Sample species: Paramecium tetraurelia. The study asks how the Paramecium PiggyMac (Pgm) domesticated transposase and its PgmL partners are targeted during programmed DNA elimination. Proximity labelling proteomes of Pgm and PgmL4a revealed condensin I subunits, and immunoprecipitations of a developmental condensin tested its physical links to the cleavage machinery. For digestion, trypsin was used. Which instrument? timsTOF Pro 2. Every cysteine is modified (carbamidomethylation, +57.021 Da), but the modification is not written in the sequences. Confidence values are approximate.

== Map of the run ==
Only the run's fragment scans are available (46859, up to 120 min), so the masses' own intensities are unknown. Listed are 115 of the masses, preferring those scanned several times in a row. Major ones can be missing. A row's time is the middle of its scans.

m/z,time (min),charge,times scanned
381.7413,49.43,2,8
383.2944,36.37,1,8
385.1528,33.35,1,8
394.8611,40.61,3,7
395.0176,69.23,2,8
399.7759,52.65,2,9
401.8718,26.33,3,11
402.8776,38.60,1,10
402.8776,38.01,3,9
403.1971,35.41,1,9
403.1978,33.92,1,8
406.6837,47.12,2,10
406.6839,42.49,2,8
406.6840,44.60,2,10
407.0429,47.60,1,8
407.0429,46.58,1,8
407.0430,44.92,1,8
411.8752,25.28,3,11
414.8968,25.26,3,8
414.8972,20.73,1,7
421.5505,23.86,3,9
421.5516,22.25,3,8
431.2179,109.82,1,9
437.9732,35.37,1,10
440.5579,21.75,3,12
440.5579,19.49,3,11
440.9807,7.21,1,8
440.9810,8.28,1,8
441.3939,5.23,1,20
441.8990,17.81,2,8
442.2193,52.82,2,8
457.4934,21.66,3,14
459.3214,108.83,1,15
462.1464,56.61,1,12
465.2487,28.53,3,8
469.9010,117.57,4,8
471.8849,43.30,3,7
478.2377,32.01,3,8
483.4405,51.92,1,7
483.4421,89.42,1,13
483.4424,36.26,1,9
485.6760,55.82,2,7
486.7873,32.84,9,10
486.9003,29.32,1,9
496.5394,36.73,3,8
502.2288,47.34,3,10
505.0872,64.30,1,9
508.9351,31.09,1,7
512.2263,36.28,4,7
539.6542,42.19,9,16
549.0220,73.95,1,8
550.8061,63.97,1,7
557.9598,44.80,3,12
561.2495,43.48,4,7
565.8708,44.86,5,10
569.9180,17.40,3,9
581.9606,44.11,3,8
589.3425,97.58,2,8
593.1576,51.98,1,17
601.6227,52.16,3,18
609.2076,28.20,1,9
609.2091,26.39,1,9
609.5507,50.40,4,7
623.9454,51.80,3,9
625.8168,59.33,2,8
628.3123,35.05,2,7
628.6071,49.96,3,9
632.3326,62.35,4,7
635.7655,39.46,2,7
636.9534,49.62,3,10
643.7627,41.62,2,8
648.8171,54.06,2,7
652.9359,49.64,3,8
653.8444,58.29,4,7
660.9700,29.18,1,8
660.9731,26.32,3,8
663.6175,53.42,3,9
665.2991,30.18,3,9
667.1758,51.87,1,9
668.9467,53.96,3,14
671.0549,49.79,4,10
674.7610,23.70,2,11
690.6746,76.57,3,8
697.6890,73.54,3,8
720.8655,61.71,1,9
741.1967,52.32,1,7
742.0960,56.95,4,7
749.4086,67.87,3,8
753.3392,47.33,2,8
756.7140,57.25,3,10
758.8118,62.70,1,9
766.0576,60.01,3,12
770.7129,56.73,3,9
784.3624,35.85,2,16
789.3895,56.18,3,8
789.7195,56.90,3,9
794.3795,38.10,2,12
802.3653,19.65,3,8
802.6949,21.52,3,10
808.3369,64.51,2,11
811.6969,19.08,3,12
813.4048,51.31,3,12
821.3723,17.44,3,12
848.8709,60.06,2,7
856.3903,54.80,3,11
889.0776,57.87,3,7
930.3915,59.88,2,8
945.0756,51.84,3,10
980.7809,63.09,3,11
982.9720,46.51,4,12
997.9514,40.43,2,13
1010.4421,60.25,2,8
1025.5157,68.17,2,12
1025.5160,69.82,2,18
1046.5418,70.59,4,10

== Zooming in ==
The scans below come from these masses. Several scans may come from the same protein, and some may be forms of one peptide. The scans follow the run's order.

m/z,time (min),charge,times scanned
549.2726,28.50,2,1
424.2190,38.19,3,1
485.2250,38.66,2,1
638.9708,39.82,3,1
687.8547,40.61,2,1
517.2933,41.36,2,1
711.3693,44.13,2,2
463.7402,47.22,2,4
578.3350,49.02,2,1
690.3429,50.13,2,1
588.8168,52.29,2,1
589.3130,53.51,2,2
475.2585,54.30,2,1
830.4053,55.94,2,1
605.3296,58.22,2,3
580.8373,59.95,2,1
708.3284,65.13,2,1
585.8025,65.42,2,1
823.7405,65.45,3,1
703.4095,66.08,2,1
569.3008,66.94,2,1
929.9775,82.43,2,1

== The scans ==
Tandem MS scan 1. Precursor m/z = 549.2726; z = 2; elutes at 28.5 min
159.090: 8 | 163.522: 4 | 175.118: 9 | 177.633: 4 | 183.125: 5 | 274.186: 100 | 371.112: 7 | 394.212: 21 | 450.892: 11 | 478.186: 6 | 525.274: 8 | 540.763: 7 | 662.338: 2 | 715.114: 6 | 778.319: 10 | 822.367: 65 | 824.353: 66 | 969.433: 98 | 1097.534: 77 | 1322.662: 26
Potential peptides:
- KFGNDFDVR, confident
Peak labels: 175.118 [y1+], 274.186 [y2+], 822.367 [y7+], 824.353 [b7+], 969.433 [y8+], 1097.534 [precursor+]

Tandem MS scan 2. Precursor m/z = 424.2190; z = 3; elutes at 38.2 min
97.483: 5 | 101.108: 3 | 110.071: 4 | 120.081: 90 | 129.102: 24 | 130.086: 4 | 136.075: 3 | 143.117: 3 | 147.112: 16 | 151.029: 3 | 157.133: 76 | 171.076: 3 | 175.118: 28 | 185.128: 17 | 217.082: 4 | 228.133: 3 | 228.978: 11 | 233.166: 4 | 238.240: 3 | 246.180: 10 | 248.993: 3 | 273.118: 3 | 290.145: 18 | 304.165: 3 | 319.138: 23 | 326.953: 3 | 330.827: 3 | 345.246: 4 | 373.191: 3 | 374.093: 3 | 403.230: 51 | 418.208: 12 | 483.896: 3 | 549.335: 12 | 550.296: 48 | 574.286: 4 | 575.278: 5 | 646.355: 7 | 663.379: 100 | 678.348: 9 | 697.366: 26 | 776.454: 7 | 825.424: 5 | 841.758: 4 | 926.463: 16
Potential peptides:
- TDKTQFFLDR, confident
Peak labels: 101.108 [imm(K)], 120.081 [imm(F)], 175.118 [y1+], 217.082 [b2+], 273.118 [y2-NH3+], 290.145 [y2+], 403.230 [y3+], 418.208 [precursor-H2O+++], 550.296 [y4+], 574.286 [b5+], 697.366 [y5+], 825.424 [y6+], 926.463 [y7+]

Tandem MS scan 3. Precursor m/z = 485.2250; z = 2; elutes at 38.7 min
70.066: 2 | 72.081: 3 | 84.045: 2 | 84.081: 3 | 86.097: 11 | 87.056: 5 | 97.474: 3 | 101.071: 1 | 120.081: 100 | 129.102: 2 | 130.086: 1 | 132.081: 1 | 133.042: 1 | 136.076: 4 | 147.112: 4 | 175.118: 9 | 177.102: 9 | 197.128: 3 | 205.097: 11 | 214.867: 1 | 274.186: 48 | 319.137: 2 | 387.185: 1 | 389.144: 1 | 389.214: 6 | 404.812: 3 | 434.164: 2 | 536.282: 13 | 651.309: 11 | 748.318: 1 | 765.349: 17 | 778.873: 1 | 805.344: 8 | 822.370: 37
Relative to scan 1, this peptide measures about 128.10 Da lighter. Shared peaks include that scan's y1+, y2+ and y7+.
Potential peptides:
- FGNDFDVR, confident
Peak labels: 72.081 [imm(V)], 87.056 [imm(N)], 120.081 [imm(F)], 175.118 [y1+], 177.102 [a2+], 205.097 [b2+], 274.186 [y2+], 319.137 [b3+], 389.214 [y3+], 434.164 [b4+], 536.282 [y4+], 651.309 [y5+], 748.318 [y6-NH3+], 765.349 [y6+], 805.344 [y7-NH3+], 822.370 [y7+]

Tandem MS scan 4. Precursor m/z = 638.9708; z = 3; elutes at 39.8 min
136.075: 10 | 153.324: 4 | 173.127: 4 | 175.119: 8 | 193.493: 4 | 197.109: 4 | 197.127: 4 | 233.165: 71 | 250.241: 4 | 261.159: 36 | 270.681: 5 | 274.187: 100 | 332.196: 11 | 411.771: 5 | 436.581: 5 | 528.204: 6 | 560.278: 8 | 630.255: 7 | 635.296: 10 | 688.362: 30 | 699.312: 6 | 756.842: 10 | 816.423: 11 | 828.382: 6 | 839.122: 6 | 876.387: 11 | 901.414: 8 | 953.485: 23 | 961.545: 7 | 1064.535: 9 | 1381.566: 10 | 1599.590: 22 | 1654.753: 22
Potential peptides:
- LFAADDGSNAHQGELDVR, confident
Peak labels: 175.119 [y1+], 233.165 [a2+], 261.159 [b2+], 274.187 [y2+], 332.196 [b3+], 688.362 [y6+], 699.312 [y13++], 756.842 [y14++], 816.423 [y7+], 901.414 [y17++], 953.485 [y8+], 1654.753 [y16+]

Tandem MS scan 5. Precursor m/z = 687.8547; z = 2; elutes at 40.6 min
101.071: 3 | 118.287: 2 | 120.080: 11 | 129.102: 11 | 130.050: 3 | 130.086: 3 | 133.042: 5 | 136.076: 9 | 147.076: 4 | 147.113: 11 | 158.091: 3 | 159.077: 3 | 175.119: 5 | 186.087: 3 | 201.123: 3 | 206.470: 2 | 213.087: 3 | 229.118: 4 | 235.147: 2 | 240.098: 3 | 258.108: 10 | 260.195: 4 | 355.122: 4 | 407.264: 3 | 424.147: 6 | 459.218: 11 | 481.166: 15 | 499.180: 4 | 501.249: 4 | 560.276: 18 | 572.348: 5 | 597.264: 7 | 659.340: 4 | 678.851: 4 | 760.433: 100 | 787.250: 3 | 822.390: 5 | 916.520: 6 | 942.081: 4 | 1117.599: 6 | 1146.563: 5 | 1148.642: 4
Potential peptides:
- QENSGVPQGAFLK, confident
Peak labels: 101.071 [a1+], 120.080 [imm(F)], 129.102 [y1-H2O+], 130.086 [y1-NH3+], 147.113 [y1+], 158.091 [internal QG-CO], 186.087 [internal QG], 240.098 [b2-H2O+], 258.108 [b2+], 260.195 [y2+], 355.122 [b3-NH3+], 407.264 [y3+], 499.180 [b5-NH3+], 597.264 [b6-H2O+], 678.851 [precursor-H2O++], 760.433 [y7+], 916.520 [y9+], 1117.599 [y11+]

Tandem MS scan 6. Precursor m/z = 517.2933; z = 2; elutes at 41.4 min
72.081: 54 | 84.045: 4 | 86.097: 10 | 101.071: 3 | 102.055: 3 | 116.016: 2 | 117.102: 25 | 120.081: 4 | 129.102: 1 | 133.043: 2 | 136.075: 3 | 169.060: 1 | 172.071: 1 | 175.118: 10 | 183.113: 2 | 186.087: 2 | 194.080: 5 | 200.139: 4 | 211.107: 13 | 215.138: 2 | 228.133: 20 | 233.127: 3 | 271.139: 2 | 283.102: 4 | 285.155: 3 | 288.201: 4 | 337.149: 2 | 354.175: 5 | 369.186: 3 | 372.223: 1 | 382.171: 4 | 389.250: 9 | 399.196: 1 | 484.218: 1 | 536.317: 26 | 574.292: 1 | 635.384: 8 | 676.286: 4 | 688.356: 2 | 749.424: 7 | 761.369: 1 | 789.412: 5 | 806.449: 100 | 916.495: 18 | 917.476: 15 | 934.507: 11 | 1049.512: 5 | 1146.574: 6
Potential peptides:
- VQGNVFTIR, confident
Peak labels: 72.081 [imm(V)], 84.045 [imm(Q-NH3)], 86.097 [imm(L/I)], 101.071 [imm(Q)], 120.081 [imm(F)], 172.071 [internal GN], 175.118 [y1+], 186.087 [internal QG], 200.139 [a2+], 211.107 [b2-NH3+], 215.138 [internal TI], 228.133 [b2+], 271.139 [internal GNV], 285.155 [b3+], 288.201 [y2+], 372.223 [y3-NH3+], 382.171 [b4-NH3+], 389.250 [y3+], 399.196 [b4+], 536.317 [y4+], 635.384 [y5+], 749.424 [y6+], 806.449 [y7+], 916.495 [y8-H2O+], 917.476 [y8-NH3+], 934.507 [y8+]

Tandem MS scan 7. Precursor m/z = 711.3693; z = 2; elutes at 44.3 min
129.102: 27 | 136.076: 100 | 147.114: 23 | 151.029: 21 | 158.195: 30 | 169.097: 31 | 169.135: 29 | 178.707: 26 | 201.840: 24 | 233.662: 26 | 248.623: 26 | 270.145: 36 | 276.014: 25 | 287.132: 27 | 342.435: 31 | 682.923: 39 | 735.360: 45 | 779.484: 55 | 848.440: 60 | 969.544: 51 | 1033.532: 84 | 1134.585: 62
Potential peptides:
- SSITGQIIM[Oxidation]DNVK, fairly confident
Peak labels: 129.102 [y1-H2O+], 147.114 [y1+], 270.145 [b3-H2O+], 287.132 [internal TGQ], 735.360 [y6+], 848.440 [y7+], 1033.532 [y9+], 1134.585 [y10+]

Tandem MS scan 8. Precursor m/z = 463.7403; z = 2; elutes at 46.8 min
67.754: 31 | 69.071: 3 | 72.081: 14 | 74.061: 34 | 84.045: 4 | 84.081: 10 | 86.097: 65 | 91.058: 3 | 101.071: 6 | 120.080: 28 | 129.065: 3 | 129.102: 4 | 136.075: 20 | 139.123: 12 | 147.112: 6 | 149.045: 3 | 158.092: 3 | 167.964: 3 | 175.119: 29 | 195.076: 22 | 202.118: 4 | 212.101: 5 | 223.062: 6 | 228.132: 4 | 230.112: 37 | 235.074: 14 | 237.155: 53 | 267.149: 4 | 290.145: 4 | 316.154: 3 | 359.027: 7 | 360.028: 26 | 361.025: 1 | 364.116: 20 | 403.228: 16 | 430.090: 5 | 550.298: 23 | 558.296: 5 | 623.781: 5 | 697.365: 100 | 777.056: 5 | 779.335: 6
Relative to scan 2, this peptide measures about 344.17 Da lighter. Shared peaks include that scan's y1+, y2+, y3+, y4+ and y5+. Shifted by that mass: that scan's b5+ to 230.112 (b2+ here).
Potential peptides:
- TQFFLDR, confident
Peak labels: 74.061 [a1+], 84.045 [imm(Q-NH3)], 86.097 [imm(L/I)], 101.071 [imm(Q)], 120.080 [imm(F)], 158.092 [y1-NH3+], 175.119 [y1+], 202.118 [a2+], 212.101 [b2-H2O+], 230.112 [b2+], 290.145 [y2+], 403.228 [y3+], 550.298 [y4+], 697.365 [y5+]

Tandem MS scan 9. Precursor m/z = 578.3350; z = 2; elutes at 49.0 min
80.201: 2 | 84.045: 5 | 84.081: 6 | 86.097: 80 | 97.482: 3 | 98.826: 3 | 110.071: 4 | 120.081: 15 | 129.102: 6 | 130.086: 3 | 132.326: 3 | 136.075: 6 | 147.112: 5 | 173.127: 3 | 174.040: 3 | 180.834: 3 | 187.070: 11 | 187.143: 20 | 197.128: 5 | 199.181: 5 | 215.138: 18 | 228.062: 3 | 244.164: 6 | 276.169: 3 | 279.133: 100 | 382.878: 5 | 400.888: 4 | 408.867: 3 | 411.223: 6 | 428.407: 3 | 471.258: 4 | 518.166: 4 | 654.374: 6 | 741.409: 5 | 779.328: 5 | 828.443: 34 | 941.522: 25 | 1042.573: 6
Potential peptides:
- ITISSPLEAPK, confident
Peak labels: 84.045 [imm(E-H2O)], 84.081 [imm(K-NH3)], 86.097 [imm(L/I)], 129.102 [y1-H2O+], 130.086 [y1-NH3+], 147.112 [y1+], 187.143 [a2+], 197.128 [b2-H2O+], 215.138 [b2+], 244.164 [y2+], 411.223 [internal PLEA], 654.374 [y6+], 741.409 [y7+], 828.443 [y8+], 941.522 [y9+], 1042.573 [y10+]

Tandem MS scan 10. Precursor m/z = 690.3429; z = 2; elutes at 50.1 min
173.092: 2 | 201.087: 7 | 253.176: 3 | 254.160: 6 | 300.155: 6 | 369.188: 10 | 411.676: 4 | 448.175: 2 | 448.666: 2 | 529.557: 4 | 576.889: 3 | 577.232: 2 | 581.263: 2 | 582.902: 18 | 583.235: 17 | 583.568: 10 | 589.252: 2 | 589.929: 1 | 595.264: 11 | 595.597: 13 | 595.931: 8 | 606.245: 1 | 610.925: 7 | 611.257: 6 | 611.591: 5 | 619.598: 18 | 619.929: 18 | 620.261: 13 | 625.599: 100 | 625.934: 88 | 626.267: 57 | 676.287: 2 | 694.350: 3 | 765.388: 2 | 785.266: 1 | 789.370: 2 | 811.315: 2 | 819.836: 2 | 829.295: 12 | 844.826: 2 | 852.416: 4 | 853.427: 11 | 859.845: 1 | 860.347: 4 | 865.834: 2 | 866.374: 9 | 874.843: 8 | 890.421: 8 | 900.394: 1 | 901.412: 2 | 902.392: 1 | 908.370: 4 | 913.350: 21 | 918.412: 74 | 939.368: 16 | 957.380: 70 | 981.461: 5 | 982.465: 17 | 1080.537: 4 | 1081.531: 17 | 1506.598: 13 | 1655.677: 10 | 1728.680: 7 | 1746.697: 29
Potential peptides:
- EAVVESALENYR, fairly confident
Peak labels: 173.092 [a2+], 201.087 [b2+], 300.155 [b3+], 581.263 [y4+], 694.350 [y5+], 765.388 [y6+], 852.416 [y7+], 981.461 [y8+], 1080.537 [y9+]

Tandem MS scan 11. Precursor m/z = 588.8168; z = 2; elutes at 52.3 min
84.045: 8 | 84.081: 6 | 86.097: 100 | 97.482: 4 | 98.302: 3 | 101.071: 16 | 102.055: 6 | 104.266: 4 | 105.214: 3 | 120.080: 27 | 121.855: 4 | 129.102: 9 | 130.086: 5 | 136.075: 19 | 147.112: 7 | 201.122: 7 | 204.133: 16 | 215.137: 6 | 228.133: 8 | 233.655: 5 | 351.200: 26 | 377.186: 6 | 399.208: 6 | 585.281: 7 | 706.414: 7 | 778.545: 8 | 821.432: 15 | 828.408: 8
Potential peptides:
- INQDIEIFGK, confident
Peak labels: 84.045 [imm(E-H2O)], 84.081 [imm(K-NH3)], 86.097 [imm(L/I)], 101.071 [imm(Q)], 102.055 [imm(E)], 120.080 [imm(F)], 129.102 [y1-H2O+], 130.086 [y1-NH3+], 147.112 [y1+], 204.133 [y2+], 228.133 [b2+], 351.200 [y3+], 706.414 [y6+], 821.432 [y7+]

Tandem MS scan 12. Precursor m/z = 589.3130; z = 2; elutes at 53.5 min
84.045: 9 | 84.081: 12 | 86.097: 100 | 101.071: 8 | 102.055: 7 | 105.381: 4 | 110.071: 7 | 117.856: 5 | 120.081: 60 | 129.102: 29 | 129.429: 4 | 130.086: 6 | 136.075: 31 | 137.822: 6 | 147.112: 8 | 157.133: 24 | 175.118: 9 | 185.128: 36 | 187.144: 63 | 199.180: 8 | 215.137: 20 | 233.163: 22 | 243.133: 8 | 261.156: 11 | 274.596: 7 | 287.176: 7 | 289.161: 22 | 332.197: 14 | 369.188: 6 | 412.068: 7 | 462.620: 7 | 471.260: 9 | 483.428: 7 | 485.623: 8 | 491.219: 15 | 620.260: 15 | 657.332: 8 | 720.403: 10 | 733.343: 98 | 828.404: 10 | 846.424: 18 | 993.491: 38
Potential peptides:
- AIFIIESDNR, confident
Peak labels: 84.045 [imm(E-H2O)], 86.097 [imm(L/I)], 102.055 [imm(E)], 120.081 [imm(F)], 157.133 [a2+], 175.118 [y1+], 185.128 [b2+], 215.137 [internal IE-CO], 233.163 [internal IF-CO], 243.133 [internal IE], 261.156 [internal IF], 289.161 [y2+], 332.197 [b3+], 491.219 [y4+], 620.260 [y5+], 733.343 [y6+], 846.424 [y7+], 993.491 [y8+]

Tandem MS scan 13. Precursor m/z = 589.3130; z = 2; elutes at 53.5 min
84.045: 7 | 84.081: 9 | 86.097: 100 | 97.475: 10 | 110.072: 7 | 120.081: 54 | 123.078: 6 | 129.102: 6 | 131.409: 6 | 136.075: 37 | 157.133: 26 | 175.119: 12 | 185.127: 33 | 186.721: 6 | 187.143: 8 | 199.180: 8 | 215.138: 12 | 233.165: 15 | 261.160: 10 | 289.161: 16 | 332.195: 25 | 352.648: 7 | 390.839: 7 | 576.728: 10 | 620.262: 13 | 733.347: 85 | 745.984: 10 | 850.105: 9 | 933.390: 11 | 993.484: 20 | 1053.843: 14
The same precursor as scan 12 and at about the same time. The peaks in common include scan 12's b2+, b3+, y1+, y2+, y5+ and y6+.
Potential peptides:
- AIFIIESDNR, confident
Peak labels: 84.045 [imm(E-H2O)], 86.097 [imm(L/I)], 120.081 [imm(F)], 157.133 [a2+], 175.119 [y1+], 185.127 [b2+], 233.165 [internal IF-CO], 261.160 [internal IF], 289.161 [y2+], 332.195 [b3+], 620.262 [y5+], 733.347 [y6+]

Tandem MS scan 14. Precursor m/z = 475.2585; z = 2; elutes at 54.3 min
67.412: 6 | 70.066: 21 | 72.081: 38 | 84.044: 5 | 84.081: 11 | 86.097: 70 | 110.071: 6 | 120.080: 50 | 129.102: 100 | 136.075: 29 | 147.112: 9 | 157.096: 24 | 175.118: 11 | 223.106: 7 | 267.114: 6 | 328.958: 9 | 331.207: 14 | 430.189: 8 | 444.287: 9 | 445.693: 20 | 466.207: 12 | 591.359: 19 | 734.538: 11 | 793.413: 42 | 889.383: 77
Potential peptides:
- GVSDFLGVR, confident
Peak labels: 72.081 [imm(V)], 86.097 [imm(L/I)], 120.080 [imm(F)], 129.102 [a2+], 157.096 [b2+], 175.118 [y1+], 331.207 [y3+], 444.287 [y4+], 591.359 [y5+], 793.413 [y7+]

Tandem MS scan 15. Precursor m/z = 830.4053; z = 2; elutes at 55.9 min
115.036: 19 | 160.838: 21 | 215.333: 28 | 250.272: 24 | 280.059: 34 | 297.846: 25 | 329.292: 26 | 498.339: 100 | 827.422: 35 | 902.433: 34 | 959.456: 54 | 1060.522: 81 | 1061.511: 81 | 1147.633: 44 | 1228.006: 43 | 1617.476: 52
Potential peptides:
- VDNSALTGECDPLLR, fairly confident
Peak labels: 498.339 [y4+], 902.433 [y7+], 959.456 [y8+], 1060.522 [y9+]

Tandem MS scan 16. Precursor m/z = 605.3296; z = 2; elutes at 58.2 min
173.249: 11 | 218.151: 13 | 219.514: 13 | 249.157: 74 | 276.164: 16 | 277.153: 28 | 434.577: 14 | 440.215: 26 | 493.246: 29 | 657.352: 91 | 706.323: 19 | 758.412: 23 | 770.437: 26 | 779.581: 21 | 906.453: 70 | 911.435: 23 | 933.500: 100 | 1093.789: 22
Potential peptides:
- LYYLPDNLAK, fairly confident
Peak labels: 218.151 [y2+], 249.157 [a2+], 277.153 [b2+], 440.215 [b3+], 657.352 [y6+], 770.437 [y7+], 933.500 [y8+]

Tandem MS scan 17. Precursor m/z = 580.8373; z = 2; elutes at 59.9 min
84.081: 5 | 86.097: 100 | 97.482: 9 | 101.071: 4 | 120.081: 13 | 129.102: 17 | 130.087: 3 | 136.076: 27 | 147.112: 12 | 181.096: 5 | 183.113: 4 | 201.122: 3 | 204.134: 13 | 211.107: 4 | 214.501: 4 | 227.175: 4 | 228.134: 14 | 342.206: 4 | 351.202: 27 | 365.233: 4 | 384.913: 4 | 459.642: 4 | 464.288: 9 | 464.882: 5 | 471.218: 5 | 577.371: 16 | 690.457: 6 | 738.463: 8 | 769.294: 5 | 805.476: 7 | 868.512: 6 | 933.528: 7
Potential peptides:
- INQDIIIFGK, confident
Peak labels: 84.081 [imm(K-NH3)], 86.097 [imm(L/I)], 101.071 [imm(Q)], 120.081 [imm(F)], 129.102 [y1-H2O+], 130.087 [y1-NH3+], 147.112 [y1+], 204.134 [y2+], 211.107 [b2-NH3+], 227.175 [internal II], 228.134 [b2+], 351.202 [y3+], 464.288 [y4+], 471.218 [b4+], 577.371 [y5+], 690.457 [y6+], 805.476 [y7+], 933.528 [y8+]

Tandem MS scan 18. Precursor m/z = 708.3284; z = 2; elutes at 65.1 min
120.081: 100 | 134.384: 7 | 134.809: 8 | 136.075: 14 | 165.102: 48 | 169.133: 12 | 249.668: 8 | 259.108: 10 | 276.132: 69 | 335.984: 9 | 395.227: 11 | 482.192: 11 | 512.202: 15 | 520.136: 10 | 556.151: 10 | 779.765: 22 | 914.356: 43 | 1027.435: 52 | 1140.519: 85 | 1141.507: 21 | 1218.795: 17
Potential peptides:
- FQLLDCDEFTK, fairly confident
Peak labels: 120.081 [imm(F)], 259.108 [b2-NH3+], 276.132 [b2+], 395.227 [y3+], 520.136 [internal DCDE], 914.356 [y7+], 1027.435 [y8+], 1140.519 [y9+]

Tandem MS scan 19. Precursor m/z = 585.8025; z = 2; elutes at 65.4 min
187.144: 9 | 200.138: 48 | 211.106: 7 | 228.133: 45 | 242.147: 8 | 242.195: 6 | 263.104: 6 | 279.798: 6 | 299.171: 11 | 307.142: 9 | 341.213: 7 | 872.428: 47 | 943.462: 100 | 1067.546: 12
Potential peptides:
- NLAFFGTLCK, leaning
Peak labels: 200.138 [a2+], 211.106 [b2-NH3+], 228.133 [b2+], 299.171 [b3+], 307.142 [y2+], 872.428 [y7+], 943.462 [y8+]

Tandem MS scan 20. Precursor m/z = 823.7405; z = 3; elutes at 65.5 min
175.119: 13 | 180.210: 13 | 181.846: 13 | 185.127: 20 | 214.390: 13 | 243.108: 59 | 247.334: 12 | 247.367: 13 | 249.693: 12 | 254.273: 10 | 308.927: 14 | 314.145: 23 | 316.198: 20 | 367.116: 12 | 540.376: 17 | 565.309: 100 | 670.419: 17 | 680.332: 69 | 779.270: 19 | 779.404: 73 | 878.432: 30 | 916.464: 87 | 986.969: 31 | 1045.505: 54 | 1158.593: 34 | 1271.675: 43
Potential peptides:
- IANQASESSYFLLEHVN[Deamidated]GAVYR, fairly confident
Peak labels: 175.119 [y1+], 185.127 [b2+], 243.108 [internal NQ], 314.145 [internal ANQ], 565.309 [y5+], 680.332 [y6+], 779.404 [y7+], 878.432 [y15++], 916.464 [y8+], 1045.505 [y9+], 1158.593 [y10+], 1271.675 [y11+]

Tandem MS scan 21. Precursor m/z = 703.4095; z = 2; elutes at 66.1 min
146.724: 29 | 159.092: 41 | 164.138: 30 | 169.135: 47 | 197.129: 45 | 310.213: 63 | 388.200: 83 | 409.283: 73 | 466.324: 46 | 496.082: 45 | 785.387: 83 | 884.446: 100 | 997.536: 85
Potential peptides:
- LPVVIVPTNYYK, tentative
- LPVVLVPTNYYK, tentative
The sequence fits with Ile and with Leu.
Peak labels under the best match: 169.135 [internal PV-CO], 197.129 [internal PV], 310.213 [b3+], 409.283 [b4+], 785.387 [y6+], 884.446 [y7+], 997.536 [y8+]

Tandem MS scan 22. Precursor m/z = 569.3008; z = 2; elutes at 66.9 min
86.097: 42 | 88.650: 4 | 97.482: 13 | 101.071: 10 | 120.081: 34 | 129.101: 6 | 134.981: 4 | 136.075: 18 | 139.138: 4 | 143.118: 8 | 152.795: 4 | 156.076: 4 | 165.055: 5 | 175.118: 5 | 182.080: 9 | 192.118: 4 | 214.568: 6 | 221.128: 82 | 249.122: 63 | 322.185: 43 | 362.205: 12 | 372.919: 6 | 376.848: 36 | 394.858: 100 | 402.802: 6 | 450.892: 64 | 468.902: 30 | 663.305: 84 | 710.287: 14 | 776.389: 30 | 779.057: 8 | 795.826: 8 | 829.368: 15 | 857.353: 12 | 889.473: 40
Potential peptides:
- TFIIPEDFR, tentative
- TFILPEDFR, tentative
The sequence fits with Ile and with Leu.
Peak labels under the best match: 86.097 [imm(L/I)], 120.081 [imm(F)], 175.118 [y1+], 221.128 [a2+], 249.122 [b2+], 322.185 [y2+], 362.205 [b3+], 663.305 [y5+], 776.389 [y6+], 889.473 [y7+]

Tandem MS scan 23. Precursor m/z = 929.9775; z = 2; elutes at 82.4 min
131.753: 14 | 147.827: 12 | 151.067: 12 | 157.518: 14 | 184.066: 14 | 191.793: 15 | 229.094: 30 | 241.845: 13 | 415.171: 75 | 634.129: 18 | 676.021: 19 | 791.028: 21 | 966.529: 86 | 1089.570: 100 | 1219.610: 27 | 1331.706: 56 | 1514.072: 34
Potential peptides:
- NNWIIEPAGPGYWTIK, fairly confident
Peak labels: 229.094 [b2+], 415.171 [b3+], 1089.570 [y10+], 1331.706 [y12+]

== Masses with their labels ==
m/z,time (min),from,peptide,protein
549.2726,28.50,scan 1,KFGNDFDVR,KdB2
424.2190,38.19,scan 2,TDKTQFFLDR,KdB2
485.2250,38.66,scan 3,FGNDFDVR,KdB2
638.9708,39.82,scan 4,LFAADDGSNAHQGELDVR,KdB2
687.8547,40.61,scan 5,QENSGVPQGAFLK,DM10 domain-containing protein (A0C1J6)
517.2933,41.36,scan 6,VQGNVFTIR,KdB2
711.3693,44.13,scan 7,SSITGQIIM[Oxidation]DNVK,glutaryl-CoA dehydrogenase (ETF) (A0DZN0)
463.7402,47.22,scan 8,TQFFLDR,KdB2
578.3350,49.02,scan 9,ITISSPLEAPK,DNA damage-binding protein 1 (A0ED07)
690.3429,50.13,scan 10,EAVVESALENYR,DM10 domain-containing protein (A0C1J6)
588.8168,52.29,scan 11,INQDIEIFGK,DM10 domain-containing protein (A0C1J6)
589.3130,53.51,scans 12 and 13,AIFIIESDNR,DNA damage-binding protein 1 (A0ED07)
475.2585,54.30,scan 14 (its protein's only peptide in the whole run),GVSDFLGVR,RPS12 (rests on one peptide)
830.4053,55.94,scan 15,VDNSALTGECDPLLR,Cation-transporting P-type ATPase N-terminal domain-containing protein (A0C0H0)
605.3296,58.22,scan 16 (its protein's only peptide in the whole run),LYYLPDNLAK,Uncharacterized protein (A0DXZ2) (rests on one peptide)
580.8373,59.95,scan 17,INQDIIIFGK,a variant or close relative of DM10 domain-containing protein (A0C1J6)
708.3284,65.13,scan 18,FQLLDCDEFTK,DM10 domain-containing protein (A0C1J6)
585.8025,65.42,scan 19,NLAFFGTLCK (uncertain),"Cation-transporting P-type ATPase N-terminal domain-containing protein (A0C0H0), if the peptide is right"
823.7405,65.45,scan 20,IANQASESSYFLLEHVN[Deamidated]GAVYR,KdB2
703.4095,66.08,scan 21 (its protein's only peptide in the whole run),LPVVIVPTNYYK (I or L uncertain),phosphoenolpyruvate mutase (A0E148) (rests on one peptide)
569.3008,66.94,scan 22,TFIIPEDFR (I or L uncertain),DM10 domain-containing protein (A0C1J6)
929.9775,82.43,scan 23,NNWIIEPAGPGYWTIK,KdB2

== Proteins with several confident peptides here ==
- Scans 1, 2, 3, 4, 6, 8, 20 and 23: 8 peptides of Chromosome undetermined scaffold_20, whole genome shotgun sequence (KdB2, Q3SD85). These scans cover residues 40-61, 81-89, 122-139, 205-223 and 258-273 of its 315 residues.
- Scans 5, 10, 11, 17, 18 and 22: 6 peptides of DM10 domain-containing protein (GSPATT00034140001, A0C1J6) or of its close relatives.
- Scans 9, 12 and 13: 2 peptides of DNA damage-binding protein 1 (GSPATT00004043001, A0ED07). These scans cover residues 151-161 and 785-794 of its 1178 residues.